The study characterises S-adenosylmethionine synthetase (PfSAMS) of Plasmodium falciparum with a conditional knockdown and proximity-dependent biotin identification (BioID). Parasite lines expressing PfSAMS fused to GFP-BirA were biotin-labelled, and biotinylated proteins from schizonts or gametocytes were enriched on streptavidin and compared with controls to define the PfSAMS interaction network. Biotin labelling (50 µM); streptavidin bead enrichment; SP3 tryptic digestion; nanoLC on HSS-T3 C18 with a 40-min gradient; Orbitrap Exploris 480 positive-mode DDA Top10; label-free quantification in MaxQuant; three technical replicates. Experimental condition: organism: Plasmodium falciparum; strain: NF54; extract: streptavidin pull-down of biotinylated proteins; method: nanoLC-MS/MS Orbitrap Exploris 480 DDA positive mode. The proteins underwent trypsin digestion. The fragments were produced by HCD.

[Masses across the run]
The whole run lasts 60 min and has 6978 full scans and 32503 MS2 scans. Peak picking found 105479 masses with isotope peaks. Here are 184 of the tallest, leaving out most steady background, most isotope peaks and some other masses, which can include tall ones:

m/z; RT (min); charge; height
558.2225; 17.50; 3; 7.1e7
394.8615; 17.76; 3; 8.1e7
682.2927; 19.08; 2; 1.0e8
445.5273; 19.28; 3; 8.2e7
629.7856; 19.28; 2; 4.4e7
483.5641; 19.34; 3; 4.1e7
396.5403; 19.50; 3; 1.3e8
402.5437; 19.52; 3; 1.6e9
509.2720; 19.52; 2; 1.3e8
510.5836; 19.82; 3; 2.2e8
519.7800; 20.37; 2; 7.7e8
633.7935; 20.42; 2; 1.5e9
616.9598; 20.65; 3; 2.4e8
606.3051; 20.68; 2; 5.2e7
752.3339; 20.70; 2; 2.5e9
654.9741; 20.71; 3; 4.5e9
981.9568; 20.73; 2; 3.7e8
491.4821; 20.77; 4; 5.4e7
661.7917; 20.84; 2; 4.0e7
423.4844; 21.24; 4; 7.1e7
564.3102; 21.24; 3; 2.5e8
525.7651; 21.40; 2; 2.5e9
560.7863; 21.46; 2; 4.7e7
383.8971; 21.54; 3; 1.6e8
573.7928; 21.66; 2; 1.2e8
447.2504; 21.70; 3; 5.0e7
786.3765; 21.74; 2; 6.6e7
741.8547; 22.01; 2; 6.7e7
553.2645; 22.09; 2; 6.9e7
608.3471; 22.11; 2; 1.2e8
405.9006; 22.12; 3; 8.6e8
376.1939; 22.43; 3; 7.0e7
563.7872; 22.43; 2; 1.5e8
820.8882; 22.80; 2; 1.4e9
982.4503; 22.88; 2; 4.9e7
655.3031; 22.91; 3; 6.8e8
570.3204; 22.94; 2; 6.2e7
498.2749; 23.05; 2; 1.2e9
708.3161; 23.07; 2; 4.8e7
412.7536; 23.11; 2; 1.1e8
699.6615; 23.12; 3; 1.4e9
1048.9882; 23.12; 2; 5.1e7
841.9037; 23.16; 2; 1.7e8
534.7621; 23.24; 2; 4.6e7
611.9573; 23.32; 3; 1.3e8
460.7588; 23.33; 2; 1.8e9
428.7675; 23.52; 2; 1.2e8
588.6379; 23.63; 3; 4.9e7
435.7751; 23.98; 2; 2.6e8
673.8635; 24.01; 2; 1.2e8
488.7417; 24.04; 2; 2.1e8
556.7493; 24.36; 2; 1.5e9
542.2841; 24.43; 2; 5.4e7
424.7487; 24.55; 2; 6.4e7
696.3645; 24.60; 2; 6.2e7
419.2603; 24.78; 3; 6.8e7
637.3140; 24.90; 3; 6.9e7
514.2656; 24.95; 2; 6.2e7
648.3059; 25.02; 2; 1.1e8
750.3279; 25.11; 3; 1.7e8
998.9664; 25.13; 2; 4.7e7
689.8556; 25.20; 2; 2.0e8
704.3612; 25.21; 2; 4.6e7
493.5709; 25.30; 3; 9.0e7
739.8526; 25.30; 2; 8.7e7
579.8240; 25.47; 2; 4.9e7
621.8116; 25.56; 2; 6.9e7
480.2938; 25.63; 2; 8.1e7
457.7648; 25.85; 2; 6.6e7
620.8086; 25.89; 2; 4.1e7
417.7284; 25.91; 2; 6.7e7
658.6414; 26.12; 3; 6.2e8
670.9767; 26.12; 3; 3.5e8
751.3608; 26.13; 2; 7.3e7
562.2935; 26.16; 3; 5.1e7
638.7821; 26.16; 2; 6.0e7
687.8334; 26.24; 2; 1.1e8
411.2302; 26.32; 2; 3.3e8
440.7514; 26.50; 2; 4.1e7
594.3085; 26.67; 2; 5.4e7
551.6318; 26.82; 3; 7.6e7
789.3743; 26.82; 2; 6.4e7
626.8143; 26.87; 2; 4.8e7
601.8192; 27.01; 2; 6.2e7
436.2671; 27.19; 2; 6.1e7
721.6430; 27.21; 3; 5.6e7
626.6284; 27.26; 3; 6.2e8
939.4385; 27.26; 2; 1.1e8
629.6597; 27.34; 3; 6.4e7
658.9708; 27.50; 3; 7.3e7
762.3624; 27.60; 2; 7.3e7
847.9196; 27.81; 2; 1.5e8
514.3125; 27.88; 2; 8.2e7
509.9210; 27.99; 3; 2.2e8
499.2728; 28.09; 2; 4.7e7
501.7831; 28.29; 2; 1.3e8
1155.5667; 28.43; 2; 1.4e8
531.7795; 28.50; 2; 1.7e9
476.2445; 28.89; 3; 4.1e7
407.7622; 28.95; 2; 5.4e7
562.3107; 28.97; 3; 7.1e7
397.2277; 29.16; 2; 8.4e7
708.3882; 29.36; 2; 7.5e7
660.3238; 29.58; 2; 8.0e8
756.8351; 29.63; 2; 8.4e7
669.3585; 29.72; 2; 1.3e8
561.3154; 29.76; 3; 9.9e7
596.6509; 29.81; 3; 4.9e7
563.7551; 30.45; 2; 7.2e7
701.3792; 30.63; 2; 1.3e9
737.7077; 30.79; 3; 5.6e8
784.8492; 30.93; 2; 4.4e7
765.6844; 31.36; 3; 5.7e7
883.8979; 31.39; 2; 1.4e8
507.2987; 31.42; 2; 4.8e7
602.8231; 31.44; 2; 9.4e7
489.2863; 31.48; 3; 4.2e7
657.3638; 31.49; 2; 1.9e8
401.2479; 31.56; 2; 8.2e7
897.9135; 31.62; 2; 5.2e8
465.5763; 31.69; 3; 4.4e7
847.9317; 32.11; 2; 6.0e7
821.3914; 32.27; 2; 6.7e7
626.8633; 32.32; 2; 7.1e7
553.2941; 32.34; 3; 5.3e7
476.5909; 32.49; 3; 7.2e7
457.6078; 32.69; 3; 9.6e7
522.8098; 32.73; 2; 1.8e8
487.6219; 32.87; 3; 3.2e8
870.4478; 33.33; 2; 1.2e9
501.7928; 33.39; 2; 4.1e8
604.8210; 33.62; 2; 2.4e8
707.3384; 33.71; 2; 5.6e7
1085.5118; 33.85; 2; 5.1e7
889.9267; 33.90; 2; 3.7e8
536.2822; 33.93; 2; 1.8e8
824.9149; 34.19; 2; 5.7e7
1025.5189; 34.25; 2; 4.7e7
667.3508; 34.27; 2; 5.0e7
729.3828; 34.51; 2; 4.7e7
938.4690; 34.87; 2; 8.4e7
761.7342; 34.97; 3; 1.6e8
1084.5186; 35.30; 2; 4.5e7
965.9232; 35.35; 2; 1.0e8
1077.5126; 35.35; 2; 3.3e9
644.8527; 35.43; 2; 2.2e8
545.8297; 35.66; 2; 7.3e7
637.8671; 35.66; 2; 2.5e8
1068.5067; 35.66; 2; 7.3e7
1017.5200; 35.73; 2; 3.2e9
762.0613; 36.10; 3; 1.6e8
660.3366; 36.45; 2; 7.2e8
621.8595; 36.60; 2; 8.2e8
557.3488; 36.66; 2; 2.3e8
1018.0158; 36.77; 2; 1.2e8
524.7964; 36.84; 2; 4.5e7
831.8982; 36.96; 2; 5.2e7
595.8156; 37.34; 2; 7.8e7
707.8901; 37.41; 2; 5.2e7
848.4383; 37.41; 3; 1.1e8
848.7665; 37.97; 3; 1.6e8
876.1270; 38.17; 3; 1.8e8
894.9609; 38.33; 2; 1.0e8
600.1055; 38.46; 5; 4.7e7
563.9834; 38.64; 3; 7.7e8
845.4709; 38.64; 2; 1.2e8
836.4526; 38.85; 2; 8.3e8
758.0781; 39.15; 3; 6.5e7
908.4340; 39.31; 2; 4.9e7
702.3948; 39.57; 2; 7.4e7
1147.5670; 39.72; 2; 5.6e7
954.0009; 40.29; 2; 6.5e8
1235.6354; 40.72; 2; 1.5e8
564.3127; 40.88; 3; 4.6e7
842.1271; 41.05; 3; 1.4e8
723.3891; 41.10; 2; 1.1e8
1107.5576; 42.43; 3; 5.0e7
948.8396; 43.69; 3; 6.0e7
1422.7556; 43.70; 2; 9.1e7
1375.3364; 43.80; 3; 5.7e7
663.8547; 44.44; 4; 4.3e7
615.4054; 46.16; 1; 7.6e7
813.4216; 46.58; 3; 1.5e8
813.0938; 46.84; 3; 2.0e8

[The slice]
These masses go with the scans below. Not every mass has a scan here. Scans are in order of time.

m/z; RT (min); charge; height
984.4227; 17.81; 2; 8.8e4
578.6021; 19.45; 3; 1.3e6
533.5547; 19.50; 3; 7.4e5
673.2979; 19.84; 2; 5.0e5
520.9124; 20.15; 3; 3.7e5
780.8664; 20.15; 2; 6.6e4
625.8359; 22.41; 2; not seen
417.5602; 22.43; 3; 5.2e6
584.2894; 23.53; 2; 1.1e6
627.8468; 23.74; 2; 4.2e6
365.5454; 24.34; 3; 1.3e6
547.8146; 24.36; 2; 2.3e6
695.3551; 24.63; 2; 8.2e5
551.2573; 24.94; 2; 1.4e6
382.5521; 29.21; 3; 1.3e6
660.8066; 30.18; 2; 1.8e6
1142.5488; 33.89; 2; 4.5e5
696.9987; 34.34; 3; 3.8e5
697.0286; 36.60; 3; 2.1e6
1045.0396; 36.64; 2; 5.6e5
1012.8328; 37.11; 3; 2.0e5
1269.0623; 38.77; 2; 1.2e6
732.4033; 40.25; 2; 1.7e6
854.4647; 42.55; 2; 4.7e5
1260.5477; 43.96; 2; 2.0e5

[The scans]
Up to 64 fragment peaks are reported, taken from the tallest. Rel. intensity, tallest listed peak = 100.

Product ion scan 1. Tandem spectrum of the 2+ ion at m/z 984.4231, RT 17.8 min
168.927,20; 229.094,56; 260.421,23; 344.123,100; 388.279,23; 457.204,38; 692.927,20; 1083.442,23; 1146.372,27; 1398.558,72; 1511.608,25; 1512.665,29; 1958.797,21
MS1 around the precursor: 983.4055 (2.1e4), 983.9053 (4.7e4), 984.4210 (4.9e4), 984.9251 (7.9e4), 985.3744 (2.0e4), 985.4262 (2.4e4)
Sequence: NNDIISNNNNNDYNSDK (fairly confident, 90%)
Explained peaks: 229.094 [b2] | 344.123 [b3] | 457.204 [b4] | 1083.442 [y9] | 1398.558 [y12]

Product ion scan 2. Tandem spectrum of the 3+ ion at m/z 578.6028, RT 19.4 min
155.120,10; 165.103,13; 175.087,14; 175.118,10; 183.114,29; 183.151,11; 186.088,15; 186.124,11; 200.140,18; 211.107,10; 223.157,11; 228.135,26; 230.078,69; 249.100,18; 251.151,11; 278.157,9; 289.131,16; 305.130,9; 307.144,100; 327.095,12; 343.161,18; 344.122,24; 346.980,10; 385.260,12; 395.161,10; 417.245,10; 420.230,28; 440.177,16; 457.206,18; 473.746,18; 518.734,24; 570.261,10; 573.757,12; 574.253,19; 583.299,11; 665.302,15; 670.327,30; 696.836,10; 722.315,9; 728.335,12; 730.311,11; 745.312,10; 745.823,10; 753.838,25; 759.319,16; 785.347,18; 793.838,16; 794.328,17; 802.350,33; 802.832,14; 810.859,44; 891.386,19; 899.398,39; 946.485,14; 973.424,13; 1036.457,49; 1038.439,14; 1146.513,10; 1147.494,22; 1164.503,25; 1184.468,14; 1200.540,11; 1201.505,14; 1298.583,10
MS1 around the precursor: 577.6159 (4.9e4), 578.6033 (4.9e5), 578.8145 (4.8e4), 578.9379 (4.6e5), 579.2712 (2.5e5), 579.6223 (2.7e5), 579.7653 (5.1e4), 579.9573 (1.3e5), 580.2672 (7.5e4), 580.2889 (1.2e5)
Sequence: INDNIQHNDSYLC[+57.0215]K (confident, 99%)
Explained peaks: 200.140 [a2] | 211.107 [b2-17] | 228.135 [b2] | 230.078 [internal ND] | 307.144 [y2] | 343.161 [b3] | 344.122 [internal NDN] | 420.230 [y3] | 440.177 [b4-17] | 457.206 [b4] | 518.734 [y8(2+)] | 573.757 [y9-18(2+)] | 574.253 [y9-17(2+)] | 583.299 [y4] | 670.327 [y5] | 753.838 [y12(2+)] | 785.347 [y6] | 802.350 [y13-17(2+)] | 810.859 [y13(2+)] | 899.398 [y7] | 1036.457 [y8] | 1146.513 [y9-18] | 1147.494 [y9-17] | 1164.503 [y9]

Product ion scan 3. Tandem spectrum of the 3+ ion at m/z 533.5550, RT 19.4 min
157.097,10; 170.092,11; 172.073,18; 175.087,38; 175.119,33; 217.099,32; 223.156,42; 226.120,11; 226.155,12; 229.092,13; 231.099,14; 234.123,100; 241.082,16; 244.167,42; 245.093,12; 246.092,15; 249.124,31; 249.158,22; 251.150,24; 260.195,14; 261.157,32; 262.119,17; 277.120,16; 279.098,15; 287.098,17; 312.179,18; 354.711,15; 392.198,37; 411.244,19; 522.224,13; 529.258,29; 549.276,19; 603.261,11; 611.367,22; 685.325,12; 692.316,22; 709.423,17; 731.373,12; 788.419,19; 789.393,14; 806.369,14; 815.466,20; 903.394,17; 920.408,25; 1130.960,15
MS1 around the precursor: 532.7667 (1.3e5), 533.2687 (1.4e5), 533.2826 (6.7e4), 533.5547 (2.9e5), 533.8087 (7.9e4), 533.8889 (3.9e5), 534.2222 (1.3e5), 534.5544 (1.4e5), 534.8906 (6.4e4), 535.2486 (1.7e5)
Sequence: NFDGNMNNYHMNK (confident, 99%)
Explained peaks: 234.123 [a2] | 245.093 [b2-17] | 261.157 [y2] | 262.119 [b2] | 287.098 [internal DGN] | 392.198 [y3] | 529.258 [y4] | 692.316 [y5] | 806.369 [y6] | 920.408 [y7]

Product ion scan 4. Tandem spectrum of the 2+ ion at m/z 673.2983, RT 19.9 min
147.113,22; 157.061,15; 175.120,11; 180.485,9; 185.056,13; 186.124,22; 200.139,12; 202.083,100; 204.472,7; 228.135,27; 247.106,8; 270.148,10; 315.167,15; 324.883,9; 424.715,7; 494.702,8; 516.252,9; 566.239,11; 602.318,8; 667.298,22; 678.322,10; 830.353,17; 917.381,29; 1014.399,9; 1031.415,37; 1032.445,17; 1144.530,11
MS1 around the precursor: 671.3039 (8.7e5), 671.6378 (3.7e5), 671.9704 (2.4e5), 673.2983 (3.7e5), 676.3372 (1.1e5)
Sequence: SNLNSYTC[+57.0215]C[+57.0215]VK (confident, 99%)
Explained peaks: 147.113 [y1] | 185.056 [b2-17] | 200.139 [internal NL-28] | 202.083 [b2] | 228.135 [internal NL] | 315.167 [b3] | 566.239 [y4] | 667.298 [y5] | 830.353 [y6] | 917.381 [y7] | 1014.399 [y8-17] | 1031.415 [y8] | 1144.530 [y9]

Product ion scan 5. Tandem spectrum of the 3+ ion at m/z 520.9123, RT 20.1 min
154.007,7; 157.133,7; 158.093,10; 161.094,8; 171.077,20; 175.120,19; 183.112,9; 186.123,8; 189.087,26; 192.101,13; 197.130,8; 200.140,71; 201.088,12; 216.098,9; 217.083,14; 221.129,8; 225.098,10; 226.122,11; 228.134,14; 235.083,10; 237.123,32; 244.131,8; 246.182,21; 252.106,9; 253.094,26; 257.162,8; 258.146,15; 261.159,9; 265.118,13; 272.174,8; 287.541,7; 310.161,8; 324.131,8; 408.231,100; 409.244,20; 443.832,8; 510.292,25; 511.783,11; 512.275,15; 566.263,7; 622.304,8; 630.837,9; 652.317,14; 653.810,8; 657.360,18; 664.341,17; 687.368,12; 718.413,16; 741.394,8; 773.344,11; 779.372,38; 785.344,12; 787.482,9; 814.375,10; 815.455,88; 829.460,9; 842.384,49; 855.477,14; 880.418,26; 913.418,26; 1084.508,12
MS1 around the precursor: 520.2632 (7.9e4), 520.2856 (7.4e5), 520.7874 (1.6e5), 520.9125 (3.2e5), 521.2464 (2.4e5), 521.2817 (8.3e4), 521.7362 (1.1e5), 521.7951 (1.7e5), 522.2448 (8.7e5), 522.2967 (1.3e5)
Sequence: TDDKNDNTFTYVK (fairly confident, 85%); alternatively anything else (doubtful, 15%)
Explained peaks: 189.087 [a2] | 217.083 [b2] | 246.182 [y2] | 409.244 [y3] | 510.292 [y4] | 657.360 [y5]

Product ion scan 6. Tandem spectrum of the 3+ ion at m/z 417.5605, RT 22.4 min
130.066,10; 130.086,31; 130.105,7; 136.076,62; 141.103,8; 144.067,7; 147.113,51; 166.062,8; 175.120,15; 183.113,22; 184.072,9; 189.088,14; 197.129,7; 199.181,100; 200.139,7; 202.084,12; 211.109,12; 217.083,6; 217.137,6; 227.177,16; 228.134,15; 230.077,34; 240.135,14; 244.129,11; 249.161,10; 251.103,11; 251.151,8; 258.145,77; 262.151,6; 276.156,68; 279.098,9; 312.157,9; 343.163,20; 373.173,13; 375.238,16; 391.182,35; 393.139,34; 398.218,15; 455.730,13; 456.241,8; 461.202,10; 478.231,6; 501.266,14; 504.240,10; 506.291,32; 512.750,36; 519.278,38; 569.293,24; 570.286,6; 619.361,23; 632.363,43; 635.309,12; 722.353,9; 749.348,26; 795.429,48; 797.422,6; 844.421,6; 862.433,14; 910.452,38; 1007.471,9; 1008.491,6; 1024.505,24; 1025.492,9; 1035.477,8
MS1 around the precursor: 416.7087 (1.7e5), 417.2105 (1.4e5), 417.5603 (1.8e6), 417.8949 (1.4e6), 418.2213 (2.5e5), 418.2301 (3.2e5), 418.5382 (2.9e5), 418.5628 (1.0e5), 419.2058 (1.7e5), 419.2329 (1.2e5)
Sequence: LLNDYIKDEK (confident, 99%)
Explained peaks: 130.066 [y2-17(2+)] | 130.086 [y1-17] | 136.076 [imm Y] | 147.113 [y1] | 199.181 [a2] | 200.139 [internal LN-28] | 202.084 [internal ND-28] | 227.177 [b2] | 228.134 [internal LN] | 230.077 [internal ND] | 244.129 [internal KD] | 251.103 [internal DY-28] | 258.145 [y2-18] | 276.156 [y2] | 279.098 [internal DY] | 343.163 [internal LND] | 373.173 [y3-18] | 391.182 [y3] | 393.139 [internal NDY] | 398.218 [y6(2+)] | 455.730 [y7(2+)] | 456.241 [b4] | 501.266 [y4-18] | 504.240 [y8-17(2+)] | 512.750 [y8(2+)] | 519.278 [y4] | 569.293 [y9(2+)] | 632.363 [y5] | 795.429 [y6] | 910.452 [y7] | 1007.471 [y8-17] | 1024.505 [y8]

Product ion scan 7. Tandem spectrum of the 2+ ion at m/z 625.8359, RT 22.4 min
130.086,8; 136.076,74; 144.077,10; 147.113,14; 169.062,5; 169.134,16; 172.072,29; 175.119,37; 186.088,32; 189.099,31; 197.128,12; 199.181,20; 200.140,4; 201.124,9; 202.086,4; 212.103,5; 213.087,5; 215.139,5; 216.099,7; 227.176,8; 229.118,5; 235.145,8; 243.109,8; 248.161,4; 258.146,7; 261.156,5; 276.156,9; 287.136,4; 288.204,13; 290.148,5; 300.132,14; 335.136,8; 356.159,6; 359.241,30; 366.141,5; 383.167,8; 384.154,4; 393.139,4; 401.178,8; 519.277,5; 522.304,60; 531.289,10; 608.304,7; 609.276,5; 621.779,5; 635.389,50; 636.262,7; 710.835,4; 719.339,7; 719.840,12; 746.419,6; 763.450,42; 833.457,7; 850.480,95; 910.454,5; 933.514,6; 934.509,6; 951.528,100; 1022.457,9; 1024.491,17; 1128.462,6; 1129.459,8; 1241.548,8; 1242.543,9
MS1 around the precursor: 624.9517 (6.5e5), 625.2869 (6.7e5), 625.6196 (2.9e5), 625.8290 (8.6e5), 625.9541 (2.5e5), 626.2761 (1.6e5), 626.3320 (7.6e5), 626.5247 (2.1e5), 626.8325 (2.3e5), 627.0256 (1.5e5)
Sequence: GGGQTSQIYAIR (fairly confident, 90%); alternatively LLNDYIKDEK (doubtful, 5%)
Another sequence also explains some of the peaks.
Explained peaks, taking the likeliest candidate: 136.076 [imm Y] | 144.077 [a3] | 172.072 [b3] | 175.119 [y1] | 186.088 [internal GQ] | 216.099 [internal SQ] | 243.109 [internal GGQ] | 287.136 [internal GQT] | 288.204 [y2] | 300.132 [b4] | 359.241 [y3] | 383.167 [b5-18] | 384.154 [b5-17] | 401.178 [b5] | 522.304 [y4] | 531.289 [y9-18(2+)] | 635.389 [y5] | 746.419 [y6-17] | 763.450 [y6] | 833.457 [y7-17] | 850.480 [y7] | 933.514 [y8-18] | 934.509 [y8-17] | 951.528 [y8]

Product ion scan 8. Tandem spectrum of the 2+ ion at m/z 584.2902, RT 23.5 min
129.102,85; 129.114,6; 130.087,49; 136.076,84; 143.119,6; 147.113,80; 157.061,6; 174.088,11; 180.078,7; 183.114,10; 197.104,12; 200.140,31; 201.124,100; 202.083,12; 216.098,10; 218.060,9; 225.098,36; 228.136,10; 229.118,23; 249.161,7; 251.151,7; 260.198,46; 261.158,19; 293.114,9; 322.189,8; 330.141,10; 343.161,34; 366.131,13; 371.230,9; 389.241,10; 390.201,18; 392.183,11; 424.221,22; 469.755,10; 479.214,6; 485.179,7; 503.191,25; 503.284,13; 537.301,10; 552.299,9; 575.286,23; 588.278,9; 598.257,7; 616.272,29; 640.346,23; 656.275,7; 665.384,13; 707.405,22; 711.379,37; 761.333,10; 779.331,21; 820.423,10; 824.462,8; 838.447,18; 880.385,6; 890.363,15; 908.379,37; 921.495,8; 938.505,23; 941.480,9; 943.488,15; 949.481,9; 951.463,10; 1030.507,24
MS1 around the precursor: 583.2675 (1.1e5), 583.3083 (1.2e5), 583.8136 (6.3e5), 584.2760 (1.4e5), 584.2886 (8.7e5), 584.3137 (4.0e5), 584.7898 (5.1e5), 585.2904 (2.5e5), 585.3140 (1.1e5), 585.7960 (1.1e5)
Sequence: HSYDIYEIK (confident, 99%)
Explained peaks: 129.102 [y1-18] | 130.087 [y1-17] | 136.076 [imm Y] | 147.113 [y1] | 197.104 [a2] | 201.124 [internal DI-28] | 225.098 [b2] | 229.118 [internal DI] | 260.198 [y2] | 293.114 [internal YE] | 366.131 [internal SYD] | 371.230 [y3-18] | 389.241 [y3] | 392.183 [internal YDI] | 479.214 [internal SYDI] | 485.179 [b4-18] | 503.191 [b4] | 552.299 [y4] | 575.286 [precursor-18(2+)] | 588.278 [a5] | 598.257 [b5-18] | 616.272 [b5] | 665.384 [y5] | 761.333 [b6-18] | 779.331 [b6] | 880.385 [a7] | 890.363 [b7-18] | 908.379 [b7] | 943.488 [y7] | 1030.507 [y8]

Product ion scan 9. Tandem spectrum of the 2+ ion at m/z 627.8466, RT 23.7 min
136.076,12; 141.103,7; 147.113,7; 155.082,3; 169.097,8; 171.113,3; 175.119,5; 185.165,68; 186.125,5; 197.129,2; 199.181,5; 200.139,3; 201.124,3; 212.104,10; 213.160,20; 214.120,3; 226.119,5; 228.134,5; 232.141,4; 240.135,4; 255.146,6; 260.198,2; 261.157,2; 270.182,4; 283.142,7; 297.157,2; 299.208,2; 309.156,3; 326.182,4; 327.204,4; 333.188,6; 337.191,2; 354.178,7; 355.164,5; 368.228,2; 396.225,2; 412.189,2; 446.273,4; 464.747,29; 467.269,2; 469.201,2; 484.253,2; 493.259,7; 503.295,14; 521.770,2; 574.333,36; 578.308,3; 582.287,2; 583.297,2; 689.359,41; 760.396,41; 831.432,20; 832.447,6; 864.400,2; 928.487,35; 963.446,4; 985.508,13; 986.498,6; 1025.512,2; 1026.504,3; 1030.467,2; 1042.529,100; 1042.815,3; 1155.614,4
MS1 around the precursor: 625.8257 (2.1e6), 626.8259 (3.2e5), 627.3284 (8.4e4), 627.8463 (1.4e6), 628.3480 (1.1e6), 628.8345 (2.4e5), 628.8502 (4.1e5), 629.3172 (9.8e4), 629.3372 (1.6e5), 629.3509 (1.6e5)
Sequence: VLGGPAADAGLTGR (confident, 99%)
Explained peaks: 141.103 [internal PA-28] | 155.082 [internal GP] | 169.097 [internal PA] | 171.113 [internal LG] | 175.119 [y1] | 185.165 [a2] | 212.104 [internal GGP] | 213.160 [b2] | 226.119 [internal GPA] | 228.134 [internal LGG] | 232.141 [y2] | 240.135 [internal PAA] | 270.182 [b3] | 283.142 [internal GGPA] | 297.157 [internal GPAA] | 299.208 [a4] | 327.204 [b4] | 333.188 [y3] | 355.164 [internal PAAD] | 446.273 [y4] | 464.747 [y10(2+)] | 484.253 [y11-18(2+)] | 493.259 [y11(2+)] | 503.295 [y5] | 521.770 [y12(2+)] | 574.333 [y6] | 578.308 [y13(2+)] | 689.359 [y7] | 760.396 [y8] | 831.432 [y9] | 928.487 [y10] | 985.508 [y11] | 1025.512 [y12-17] | 1042.529 [y12] | 1155.614 [y13]

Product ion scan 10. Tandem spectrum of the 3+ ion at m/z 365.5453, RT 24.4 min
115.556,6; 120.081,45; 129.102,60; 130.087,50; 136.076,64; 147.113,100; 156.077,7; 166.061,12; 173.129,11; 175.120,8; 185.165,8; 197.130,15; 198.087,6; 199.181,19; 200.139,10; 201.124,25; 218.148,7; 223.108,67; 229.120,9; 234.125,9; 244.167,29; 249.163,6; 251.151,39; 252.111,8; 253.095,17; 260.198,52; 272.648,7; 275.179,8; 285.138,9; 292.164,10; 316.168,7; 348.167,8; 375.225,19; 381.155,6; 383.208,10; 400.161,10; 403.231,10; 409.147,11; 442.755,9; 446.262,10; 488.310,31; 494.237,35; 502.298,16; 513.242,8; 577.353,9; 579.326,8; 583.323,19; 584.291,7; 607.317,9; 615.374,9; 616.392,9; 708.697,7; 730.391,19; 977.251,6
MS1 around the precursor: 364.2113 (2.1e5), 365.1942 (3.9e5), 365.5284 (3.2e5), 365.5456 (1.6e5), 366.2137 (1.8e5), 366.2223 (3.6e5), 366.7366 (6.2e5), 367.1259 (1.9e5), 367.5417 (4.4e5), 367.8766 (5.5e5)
Sequence: LHDQIIDIK (confident, 99%)
Explained peaks: 129.102 [y1-18] | 130.087 [y1-17] | 147.113 [y1] | 251.151 [b2] | 260.198 [y2] | 348.167 [b3-18] | 375.225 [y3] | 381.155 [internal HDQ] | 488.310 [y4] | 494.237 [b4] | 579.326 [a5] | 607.317 [b5]

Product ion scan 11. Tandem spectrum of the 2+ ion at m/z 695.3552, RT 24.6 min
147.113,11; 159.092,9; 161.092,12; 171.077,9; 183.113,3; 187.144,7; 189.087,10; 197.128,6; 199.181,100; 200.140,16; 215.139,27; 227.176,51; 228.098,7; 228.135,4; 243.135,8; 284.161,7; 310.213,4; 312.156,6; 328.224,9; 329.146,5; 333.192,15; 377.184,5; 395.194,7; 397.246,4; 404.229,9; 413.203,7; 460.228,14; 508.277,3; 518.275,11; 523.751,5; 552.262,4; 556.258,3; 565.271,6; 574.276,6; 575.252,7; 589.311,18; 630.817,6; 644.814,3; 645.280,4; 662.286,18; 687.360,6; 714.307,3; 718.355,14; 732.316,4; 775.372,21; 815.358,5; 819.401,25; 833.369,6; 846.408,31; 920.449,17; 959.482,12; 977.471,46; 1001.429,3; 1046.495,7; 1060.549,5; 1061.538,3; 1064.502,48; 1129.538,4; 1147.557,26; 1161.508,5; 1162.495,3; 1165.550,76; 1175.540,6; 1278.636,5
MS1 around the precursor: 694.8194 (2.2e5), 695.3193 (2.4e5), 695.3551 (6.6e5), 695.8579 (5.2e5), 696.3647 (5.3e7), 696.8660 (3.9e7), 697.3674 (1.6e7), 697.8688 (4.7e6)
Sequence: EISTLALSDGNNR (confident, 99%)
Explained peaks: 215.139 [a2] | 243.135 [b2] | 312.156 [b3-18] | 413.203 [b4-18] | 460.228 [y4] | 575.252 [y5] | 662.286 [y6] | 775.372 [y7] | 846.408 [y8] | 959.482 [y9] | 1060.549 [y10]

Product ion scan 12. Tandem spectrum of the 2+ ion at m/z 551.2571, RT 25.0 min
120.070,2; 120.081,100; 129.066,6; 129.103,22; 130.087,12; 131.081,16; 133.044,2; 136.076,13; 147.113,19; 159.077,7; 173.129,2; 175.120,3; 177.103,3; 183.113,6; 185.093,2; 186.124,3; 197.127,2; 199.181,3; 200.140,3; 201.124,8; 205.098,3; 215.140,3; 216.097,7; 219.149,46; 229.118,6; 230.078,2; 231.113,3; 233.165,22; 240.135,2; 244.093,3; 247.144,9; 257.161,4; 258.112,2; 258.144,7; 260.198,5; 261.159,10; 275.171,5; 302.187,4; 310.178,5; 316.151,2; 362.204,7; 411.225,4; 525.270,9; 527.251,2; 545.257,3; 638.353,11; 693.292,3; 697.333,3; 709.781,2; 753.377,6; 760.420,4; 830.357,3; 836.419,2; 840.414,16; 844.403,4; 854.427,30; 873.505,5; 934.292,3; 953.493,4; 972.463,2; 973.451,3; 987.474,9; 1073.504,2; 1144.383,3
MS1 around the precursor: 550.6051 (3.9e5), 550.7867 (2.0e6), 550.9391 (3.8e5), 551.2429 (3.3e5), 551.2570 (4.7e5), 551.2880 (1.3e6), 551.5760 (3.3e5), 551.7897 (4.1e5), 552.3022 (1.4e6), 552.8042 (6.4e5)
Sequence: GAEFC[+57.0215]NYIK (confident, 98%)
Explained peaks: 120.081 [imm F] | 129.066 [b2] | 129.103 [y1-18] | 130.087 [y1-17] | 133.044 [imm C(cam)] | 136.076 [imm Y] | 147.113 [y1] | 258.112 [b3] | 260.198 [y2] | 697.333 [y5] | 844.403 [y6] | 973.451 [y7]
Probably mixed in: IFSDIYTNK/2 at m/z 550.79, with 261.159 [b2] | 362.204 [y3] | 525.270 [y4] | 638.353 [y5] | 753.377 [y6] | 840.414 [b7] | 987.474 [y8]

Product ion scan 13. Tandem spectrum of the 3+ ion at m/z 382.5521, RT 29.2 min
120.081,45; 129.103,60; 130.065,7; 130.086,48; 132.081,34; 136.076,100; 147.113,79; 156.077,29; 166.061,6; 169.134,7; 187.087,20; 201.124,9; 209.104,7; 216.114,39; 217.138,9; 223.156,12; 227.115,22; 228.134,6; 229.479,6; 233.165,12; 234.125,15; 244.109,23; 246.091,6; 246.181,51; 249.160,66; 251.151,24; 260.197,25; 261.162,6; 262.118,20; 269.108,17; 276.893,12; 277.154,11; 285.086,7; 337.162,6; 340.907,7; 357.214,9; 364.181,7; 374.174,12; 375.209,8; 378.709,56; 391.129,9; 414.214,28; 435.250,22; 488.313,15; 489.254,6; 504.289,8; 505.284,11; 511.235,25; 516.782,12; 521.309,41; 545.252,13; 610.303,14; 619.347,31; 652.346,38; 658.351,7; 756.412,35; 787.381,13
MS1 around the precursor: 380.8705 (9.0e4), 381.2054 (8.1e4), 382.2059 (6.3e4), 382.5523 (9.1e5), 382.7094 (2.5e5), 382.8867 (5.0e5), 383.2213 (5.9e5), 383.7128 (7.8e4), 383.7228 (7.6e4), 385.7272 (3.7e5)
Sequence: IYLHMIEVK (confident, 99%)
Explained peaks: 129.103 [y1-18] | 130.086 [y1-17] | 136.076 [imm Y] | 147.113 [y1] | 223.156 [internal LH-28] | 246.181 [y2] | 249.160 [a2] | 251.151 [internal LH] | 269.108 [internal HM] | 277.154 [b2] | 357.214 [y3-18] | 374.174 [internal MIE] | 378.709 [y6(2+)] | 414.214 [internal YLH] | 435.250 [y7(2+)] | 488.313 [y4] | 511.235 [internal HMIE] | 516.782 [y8(2+)] | 545.252 [internal YLHM] | 619.347 [y5] | 658.351 [b5] | 756.412 [y6]

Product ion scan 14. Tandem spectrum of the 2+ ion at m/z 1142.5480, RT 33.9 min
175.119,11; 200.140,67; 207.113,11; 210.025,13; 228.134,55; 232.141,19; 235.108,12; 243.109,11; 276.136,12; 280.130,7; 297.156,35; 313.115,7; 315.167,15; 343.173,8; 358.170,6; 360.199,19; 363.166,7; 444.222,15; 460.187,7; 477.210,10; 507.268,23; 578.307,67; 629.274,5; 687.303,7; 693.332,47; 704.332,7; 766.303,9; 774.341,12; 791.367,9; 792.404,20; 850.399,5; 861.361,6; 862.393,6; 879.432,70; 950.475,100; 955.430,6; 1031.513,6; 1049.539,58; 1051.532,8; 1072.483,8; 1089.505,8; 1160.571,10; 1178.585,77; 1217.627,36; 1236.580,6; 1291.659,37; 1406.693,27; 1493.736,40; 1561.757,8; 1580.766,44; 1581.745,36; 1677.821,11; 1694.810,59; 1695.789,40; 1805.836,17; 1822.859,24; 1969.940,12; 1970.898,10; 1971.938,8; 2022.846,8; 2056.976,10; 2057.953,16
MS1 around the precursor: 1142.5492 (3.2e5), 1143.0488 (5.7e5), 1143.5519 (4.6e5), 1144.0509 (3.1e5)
Sequence: NISFQNSSDIEVASVDAFQGR (confident, 99%)
Explained peaks: 175.119 [y1] | 200.140 [a2] | 207.113 [internal SF-28] | 228.134 [b2] | 232.141 [y2] | 235.108 [internal SF] | 243.109 [internal QN] | 276.136 [internal FQ] | 297.156 [b3-18] | 315.167 [b3] | 343.173 [y3-17] | 360.199 [y3] | 363.166 [internal SFQ] | 444.222 [b4-18] | 477.210 [internal SFQN] | 507.268 [y4] | 578.307 [y5] | 687.303 [b6-17] | 693.332 [y6] | 704.332 [b6] | 774.341 [b7-17] | 791.367 [b7] | 792.404 [y7] | 861.361 [b8-17] | 862.393 [y8-17] | 879.432 [y8] | 950.475 [y9] | 1031.513 [y10-18] | 1049.539 [y10] | 1160.571 [y11-18] | 1178.585 [y11] | 1291.659 [y12] | 1406.693 [y13] | 1493.736 [y14] | 1580.766 [y15] | 1694.810 [y16] | 1805.836 [y17-17] | 1822.859 [y17] | 1969.940 [y18] | 2056.976 [y19]

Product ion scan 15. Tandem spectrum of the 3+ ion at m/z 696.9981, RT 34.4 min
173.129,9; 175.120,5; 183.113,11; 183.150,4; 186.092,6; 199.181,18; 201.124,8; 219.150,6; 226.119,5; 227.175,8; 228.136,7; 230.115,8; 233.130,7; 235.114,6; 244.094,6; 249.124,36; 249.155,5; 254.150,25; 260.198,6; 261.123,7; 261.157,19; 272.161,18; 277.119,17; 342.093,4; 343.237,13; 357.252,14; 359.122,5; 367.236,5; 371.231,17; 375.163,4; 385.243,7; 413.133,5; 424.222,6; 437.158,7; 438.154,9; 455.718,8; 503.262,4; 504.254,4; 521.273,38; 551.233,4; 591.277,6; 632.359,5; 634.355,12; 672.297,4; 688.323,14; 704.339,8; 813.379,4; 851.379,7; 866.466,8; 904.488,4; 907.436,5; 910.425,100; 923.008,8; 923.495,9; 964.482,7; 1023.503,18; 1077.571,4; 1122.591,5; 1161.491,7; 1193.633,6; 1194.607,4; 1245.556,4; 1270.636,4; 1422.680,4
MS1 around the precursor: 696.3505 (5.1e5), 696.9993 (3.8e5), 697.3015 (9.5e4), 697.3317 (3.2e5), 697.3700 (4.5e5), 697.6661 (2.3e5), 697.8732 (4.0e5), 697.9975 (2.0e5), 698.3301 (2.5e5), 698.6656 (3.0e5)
Sequence: FEEYIHEC[+57.0215]FSILPYNK (fairly confident, 90%)
Explained peaks: 249.124 [a2] | 261.157 [y2] | 277.119 [b2] | 424.222 [y3] | 503.262 [y4-18] | 504.254 [y4-17] | 521.273 [y4] | 634.355 [y5] | 704.339 [y11(2+)] | 1270.636 [y10]
Probably mixed in: VTAVIPC[+57.0215]FPYAR/2 at m/z 697.37, with 175.120 [y1] | 201.124 [b2] | 272.161 [b3] | 371.231 [b4] | 813.379 [y6] | 910.425 [y7]

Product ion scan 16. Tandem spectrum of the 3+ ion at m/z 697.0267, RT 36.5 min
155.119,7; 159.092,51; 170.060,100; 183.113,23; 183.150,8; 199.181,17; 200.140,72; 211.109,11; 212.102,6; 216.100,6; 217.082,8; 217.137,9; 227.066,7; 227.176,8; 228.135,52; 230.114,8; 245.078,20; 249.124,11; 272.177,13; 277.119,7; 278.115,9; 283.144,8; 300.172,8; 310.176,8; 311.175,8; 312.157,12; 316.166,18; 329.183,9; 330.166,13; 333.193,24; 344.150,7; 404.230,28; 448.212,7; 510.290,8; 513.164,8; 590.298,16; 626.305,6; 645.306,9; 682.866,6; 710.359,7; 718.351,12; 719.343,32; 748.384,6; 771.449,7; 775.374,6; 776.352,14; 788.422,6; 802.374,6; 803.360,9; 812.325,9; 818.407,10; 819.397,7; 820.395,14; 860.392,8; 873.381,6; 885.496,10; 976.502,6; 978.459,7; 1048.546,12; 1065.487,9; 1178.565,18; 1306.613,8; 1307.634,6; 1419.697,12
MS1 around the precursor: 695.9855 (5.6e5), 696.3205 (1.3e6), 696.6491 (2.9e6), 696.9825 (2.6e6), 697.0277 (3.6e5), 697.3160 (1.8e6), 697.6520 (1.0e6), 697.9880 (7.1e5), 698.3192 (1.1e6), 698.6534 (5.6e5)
Sequence: NIIDTILQSDDITDEQKK (fairly confident, 90%)
Explained peaks: 200.140 [a2] | 211.109 [b2-17] | 228.135 [b2] | 312.157 [internal IDT-18] | 329.183 [internal LQS] | 330.166 [internal IDT] | 710.359 [y12(2+)] | 748.384 [y6] | 976.502 [y8] | 1178.565 [y10] | 1306.613 [y11] | 1419.697 [y12]

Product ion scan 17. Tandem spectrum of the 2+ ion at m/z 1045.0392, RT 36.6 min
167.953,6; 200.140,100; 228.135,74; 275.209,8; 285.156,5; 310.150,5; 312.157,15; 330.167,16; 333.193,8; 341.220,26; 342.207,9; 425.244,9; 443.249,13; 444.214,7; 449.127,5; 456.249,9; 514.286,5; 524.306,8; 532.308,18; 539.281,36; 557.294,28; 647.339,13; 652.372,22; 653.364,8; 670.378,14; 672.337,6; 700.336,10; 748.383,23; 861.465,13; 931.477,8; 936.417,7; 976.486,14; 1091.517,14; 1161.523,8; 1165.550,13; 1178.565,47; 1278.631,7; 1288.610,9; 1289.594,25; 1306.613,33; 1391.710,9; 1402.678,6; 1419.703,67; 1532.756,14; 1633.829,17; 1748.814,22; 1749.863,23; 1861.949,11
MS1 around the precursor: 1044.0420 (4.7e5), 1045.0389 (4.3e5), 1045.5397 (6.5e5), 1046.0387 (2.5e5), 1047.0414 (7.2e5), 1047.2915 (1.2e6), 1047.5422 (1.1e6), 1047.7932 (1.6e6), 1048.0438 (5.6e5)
Same neutral mass as scan 16, at another charge and at about the same time. Recurring here: that scan's b2, y6, y8, y10, y11 and y12.
Sequence: NIIDTILQSDDITDEQKK (confident, 99%)
Explained peaks: 200.140 [a2] | 228.135 [b2] | 275.209 [y2] | 312.157 [internal IDT-18] | 330.167 [internal IDT] | 341.220 [b3] | 443.249 [internal IIDT] | 456.249 [b4] | 532.308 [y4] | 539.281 [b5-18] | 557.294 [b5] | 647.339 [y5] | 652.372 [b6-18] | 670.378 [b6] | 748.383 [y6] | 861.465 [y7] | 931.477 [y16(2+)] | 976.486 [y8] | 1091.517 [y9] | 1161.523 [y10-17] | 1178.565 [y10] | 1288.610 [y11-18] | 1289.594 [y11-17] | 1306.613 [y11] | 1402.678 [y12-17] | 1419.703 [y12] | 1532.756 [y13] | 1633.829 [y14] | 1861.949 [y16]

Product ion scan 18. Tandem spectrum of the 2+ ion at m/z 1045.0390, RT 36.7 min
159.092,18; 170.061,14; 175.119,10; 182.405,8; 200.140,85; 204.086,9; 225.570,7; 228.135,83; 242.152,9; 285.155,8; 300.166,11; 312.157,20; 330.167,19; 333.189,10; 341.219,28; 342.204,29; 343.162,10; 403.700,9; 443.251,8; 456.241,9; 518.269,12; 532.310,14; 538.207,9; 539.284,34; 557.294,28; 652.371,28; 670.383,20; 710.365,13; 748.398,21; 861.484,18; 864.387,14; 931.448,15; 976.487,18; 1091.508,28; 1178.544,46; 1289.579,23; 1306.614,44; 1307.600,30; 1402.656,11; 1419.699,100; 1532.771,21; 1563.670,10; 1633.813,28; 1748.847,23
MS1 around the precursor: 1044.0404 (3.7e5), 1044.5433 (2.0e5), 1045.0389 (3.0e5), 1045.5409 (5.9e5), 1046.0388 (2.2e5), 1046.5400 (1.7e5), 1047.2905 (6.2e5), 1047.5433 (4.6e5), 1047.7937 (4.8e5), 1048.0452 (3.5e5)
The same precursor as scan 17 and at about the same time. Shared peaks include that scan's y7, y8, y9, y10, y11, y12, y13 and y14.
Sequence: NIIDTILQSDDITDEQKK (confident, 99%)
Explained peaks: 200.140 [a2] | 228.135 [b2] | 242.152 [internal LQ] | 312.157 [internal IDT-18] | 330.167 [internal IDT] | 341.219 [b3] | 342.204 [internal IID] | 443.251 [internal IIDT] | 456.241 [b4] | 532.310 [y4] | 539.284 [b5-18] | 557.294 [b5] | 652.371 [b6-18] | 670.383 [b6] | 710.365 [y12(2+)] | 748.398 [y6] | 861.484 [y7] | 976.487 [y8] | 1091.508 [y9] | 1178.544 [y10] | 1289.579 [y11-17] | 1306.614 [y11] | 1402.656 [y12-17] | 1419.699 [y12] | 1532.771 [y13] | 1633.813 [y14] | 1748.847 [y15]

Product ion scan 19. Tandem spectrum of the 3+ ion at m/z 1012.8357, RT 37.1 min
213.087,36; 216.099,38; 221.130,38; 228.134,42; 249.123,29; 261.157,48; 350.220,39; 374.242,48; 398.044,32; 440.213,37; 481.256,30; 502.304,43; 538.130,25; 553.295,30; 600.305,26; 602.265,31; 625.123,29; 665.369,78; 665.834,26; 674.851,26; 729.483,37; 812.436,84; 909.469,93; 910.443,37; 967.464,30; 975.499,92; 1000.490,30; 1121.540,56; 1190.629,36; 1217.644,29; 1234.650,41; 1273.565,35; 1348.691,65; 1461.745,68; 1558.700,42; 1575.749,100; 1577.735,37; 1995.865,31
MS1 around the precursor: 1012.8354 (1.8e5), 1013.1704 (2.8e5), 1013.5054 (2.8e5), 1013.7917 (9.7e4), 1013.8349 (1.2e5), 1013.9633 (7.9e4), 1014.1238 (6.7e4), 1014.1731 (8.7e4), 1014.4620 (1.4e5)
Sequence: VIHMLNNSPDLNINDEELYFYQINK (confident, 99%)
Explained peaks: 213.087 [internal PD] | 228.134 [internal LN] | 261.157 [y2] | 350.220 [b3] | 374.242 [y3] | 481.256 [b4] | 502.304 [y4] | 600.305 [y9-18(2+)] | 602.265 [internal YFYQ] | 665.369 [y5] | 665.834 [b12-18(2+)] | 674.851 [b12(2+)] | 812.436 [y6] | 909.469 [b8] | 910.443 [b16(2+)] | 975.499 [y7] | 1121.540 [b10] | 1217.644 [y9] | 1234.650 [b11] | 1348.691 [b12] | 1461.745 [b13] | 1558.700 [y12-17] | 1575.749 [y12]

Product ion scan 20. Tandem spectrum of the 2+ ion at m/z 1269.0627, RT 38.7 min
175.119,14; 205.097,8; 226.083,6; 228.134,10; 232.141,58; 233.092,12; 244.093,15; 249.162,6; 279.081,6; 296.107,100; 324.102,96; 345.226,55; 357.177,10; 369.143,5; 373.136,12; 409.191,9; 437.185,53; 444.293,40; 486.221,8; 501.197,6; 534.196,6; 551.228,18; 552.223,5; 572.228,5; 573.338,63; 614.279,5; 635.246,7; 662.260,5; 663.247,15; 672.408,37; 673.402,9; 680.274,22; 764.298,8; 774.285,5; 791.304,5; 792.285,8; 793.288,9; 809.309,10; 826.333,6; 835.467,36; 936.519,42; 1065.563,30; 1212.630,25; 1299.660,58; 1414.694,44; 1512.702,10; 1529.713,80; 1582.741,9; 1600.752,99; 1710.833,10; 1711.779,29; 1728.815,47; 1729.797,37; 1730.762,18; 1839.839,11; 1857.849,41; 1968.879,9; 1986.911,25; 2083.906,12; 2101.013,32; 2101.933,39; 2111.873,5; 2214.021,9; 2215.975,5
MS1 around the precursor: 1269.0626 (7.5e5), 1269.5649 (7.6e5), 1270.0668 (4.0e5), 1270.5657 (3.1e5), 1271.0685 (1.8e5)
Sequence: C[+57.0215]YLNEEQADDSFETYVEVLGR (confident, 99%)
Explained peaks: 175.119 [y1] | 226.083 [internal NE-18] | 228.134 [internal LN] | 232.141 [y2] | 244.093 [internal NE] | 296.107 [a2] | 324.102 [b2] | 345.226 [y3] | 357.177 [internal LNE] | 373.136 [internal NEE] | 409.191 [a3] | 437.185 [b3] | 444.293 [y4] | 486.221 [internal LNEE] | 501.197 [internal NEEQ] | 534.196 [b4-17] | 551.228 [b4] | 573.338 [y5] | 662.260 [b5-18] | 663.247 [b5-17] | 672.408 [y6] | 680.274 [b5] | 791.304 [b6-18] | 792.285 [b6-17] | 809.309 [b6] | 835.467 [y7] | 936.519 [y8] | 1065.563 [y9] | 1212.630 [y10] | 1299.660 [y11] | 1414.694 [y12] | 1512.702 [y13-17] | 1529.713 [y13] | 1582.741 [y14-18] | 1600.752 [y14] | 1711.779 [y15-17] | 1728.815 [y15] | 1839.839 [y16-18] | 1857.849 [y16] | 1968.879 [y17-18] | 1986.911 [y17] | 2083.906 [y18-17] | 2214.021 [y19]

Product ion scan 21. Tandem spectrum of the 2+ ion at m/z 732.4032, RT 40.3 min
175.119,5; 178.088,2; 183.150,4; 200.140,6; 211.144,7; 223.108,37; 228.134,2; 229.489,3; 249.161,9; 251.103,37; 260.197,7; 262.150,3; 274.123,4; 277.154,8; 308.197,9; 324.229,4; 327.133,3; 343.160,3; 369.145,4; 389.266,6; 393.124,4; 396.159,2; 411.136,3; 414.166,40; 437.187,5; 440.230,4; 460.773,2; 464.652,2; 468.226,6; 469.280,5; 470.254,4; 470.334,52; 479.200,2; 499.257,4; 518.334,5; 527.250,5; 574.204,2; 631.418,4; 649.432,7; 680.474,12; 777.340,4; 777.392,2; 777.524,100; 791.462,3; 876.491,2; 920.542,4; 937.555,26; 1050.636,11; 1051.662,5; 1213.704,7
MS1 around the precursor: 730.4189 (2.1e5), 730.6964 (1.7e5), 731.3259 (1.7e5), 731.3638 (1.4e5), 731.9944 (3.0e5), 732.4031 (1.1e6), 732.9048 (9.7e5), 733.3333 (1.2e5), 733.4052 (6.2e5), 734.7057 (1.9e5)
Sequence: SYYLC[+57.0215]PPIPILK (confident, 99%)
Explained peaks: 183.150 [internal PI-28] | 211.144 [internal PI] | 223.108 [a2] | 249.161 [internal YL-28] | 251.103 [b2] | 260.197 [y2] | 274.123 [internal LC[+57.0215]] | 277.154 [internal YL] | 308.197 [internal PPI] | 324.229 [internal IPI] | 327.133 [internal YY] | 389.266 [y7(2+)] | 396.159 [b3-18] | 414.166 [b3] | 437.187 [internal YLC[+57.0215]] | 468.226 [internal LC[+57.0215]PP] | 469.280 [y8(2+)] | 470.334 [y4] | 499.257 [a4] | 518.334 [internal PPIPI] | 527.250 [b4] | 631.418 [internal PPIPIL] | 680.474 [y6] | 777.524 [y7] | 937.555 [y8] | 1050.636 [y9] | 1213.704 [y10]

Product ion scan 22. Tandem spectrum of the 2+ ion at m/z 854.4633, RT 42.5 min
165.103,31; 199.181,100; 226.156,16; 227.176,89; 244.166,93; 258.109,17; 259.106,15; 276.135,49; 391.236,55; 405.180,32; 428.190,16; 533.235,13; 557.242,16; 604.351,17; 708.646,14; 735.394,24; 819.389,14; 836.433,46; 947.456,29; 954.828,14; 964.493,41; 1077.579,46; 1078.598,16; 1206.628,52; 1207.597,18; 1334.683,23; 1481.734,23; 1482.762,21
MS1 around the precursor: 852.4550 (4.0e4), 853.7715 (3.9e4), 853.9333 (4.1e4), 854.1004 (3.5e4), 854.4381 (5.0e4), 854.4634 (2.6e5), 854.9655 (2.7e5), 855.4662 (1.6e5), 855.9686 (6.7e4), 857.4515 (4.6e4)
Sequence: LLFQELQTMNVFPK (confident, 99%)
Explained peaks: 199.181 [a2] | 226.156 [y2-18] | 227.176 [b2] | 244.166 [y2] | 258.109 [internal QE] | 276.135 [internal FQ] | 391.236 [y3] | 405.180 [internal FQE] | 604.351 [y5] | 735.394 [y6] | 836.433 [y7] | 947.456 [y8-17] | 964.493 [y8] | 1077.579 [y9] | 1206.628 [y10] | 1334.683 [y11] | 1481.734 [y12]

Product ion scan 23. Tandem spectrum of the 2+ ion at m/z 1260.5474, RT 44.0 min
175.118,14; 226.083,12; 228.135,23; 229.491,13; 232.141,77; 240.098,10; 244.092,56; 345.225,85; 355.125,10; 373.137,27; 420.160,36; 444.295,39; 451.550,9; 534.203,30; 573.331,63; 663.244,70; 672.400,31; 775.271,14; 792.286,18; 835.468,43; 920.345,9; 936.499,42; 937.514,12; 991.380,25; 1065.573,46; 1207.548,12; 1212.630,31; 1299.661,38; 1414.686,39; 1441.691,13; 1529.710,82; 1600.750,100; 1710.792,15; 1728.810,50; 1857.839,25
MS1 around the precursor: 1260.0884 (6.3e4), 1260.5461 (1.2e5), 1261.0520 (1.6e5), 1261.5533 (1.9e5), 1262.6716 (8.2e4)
Against scan 20, the neutral mass is about 17.03 Da lighter. Shared peaks include scan 20's y9, y10, y11, y12, y13, y14, y15 and y16. Shifted by that mass: that scan's b3 to 420.160, b4 to 534.203, b5 to 663.244, b6 to 792.286.
Sequence: C[+39.9949]YLNEEQADDSFETYVEVLGR (leaning, 70%); alternatively anything else (doubtful, 30%)
Explained peaks: 175.118 [y1] | 226.083 [internal NE-18] | 228.135 [internal LN] | 232.141 [y2] | 244.092 [internal NE] | 345.225 [y3] | 355.125 [internal NEE-18] | 373.137 [internal NEE] | 420.160 [b3] | 444.295 [y4] | 534.203 [b4] | 573.331 [y5] | 663.244 [b5] | 672.400 [y6] | 775.271 [b6-17] | 792.286 [b6] | 835.468 [y7] | 920.345 [b7] | 991.380 [b8] | 1065.573 [y9] | 1212.630 [y10] | 1299.661 [y11] | 1414.686 [y12] | 1529.710 [y13] | 1600.750 [y14] | 1710.792 [y15-18] | 1728.810 [y15] | 1857.839 [y16]

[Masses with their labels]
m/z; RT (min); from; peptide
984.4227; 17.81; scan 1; NNDIISNNNNNDYNSDK
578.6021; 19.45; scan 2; INDNIQHNDSYLC[+57.0215]K
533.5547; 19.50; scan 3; NFDGNMNNYHMNK
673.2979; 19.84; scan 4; SNLNSYTC[+57.0215]C[+57.0215]VK
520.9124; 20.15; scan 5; TDDKNDNTFTYVK
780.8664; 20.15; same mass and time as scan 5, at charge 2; TDDKNDNTFTYVK
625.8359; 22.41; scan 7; GGGQTSQIYAIR
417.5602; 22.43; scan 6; LLNDYIKDEK
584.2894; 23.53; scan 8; HSYDIYEIK
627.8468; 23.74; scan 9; VLGGPAADAGLTGR
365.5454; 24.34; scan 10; LHDQIIDIK
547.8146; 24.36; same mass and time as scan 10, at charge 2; LHDQIIDIK
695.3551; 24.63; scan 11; EISTLALSDGNNR
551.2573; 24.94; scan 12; GAEFC[+57.0215]NYIK
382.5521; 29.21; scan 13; IYLHMIEVK
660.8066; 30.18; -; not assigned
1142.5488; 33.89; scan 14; NISFQNSSDIEVASVDAFQGR
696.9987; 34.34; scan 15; FEEYIHEC[+57.0215]FSILPYNK
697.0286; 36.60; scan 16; NIIDTILQSDDITDEQKK
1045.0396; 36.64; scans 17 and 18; NIIDTILQSDDITDEQKK
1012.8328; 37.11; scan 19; VIHMLNNSPDLNINDEELYFYQINK
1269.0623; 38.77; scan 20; C[+57.0215]YLNEEQADDSFETYVEVLGR
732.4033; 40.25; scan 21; SYYLC[+57.0215]PPIPILK
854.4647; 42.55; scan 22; LLFQELQTMNVFPK
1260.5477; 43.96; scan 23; C[+39.9949]YLNEEQADDSFETYVEVLGR (uncertain)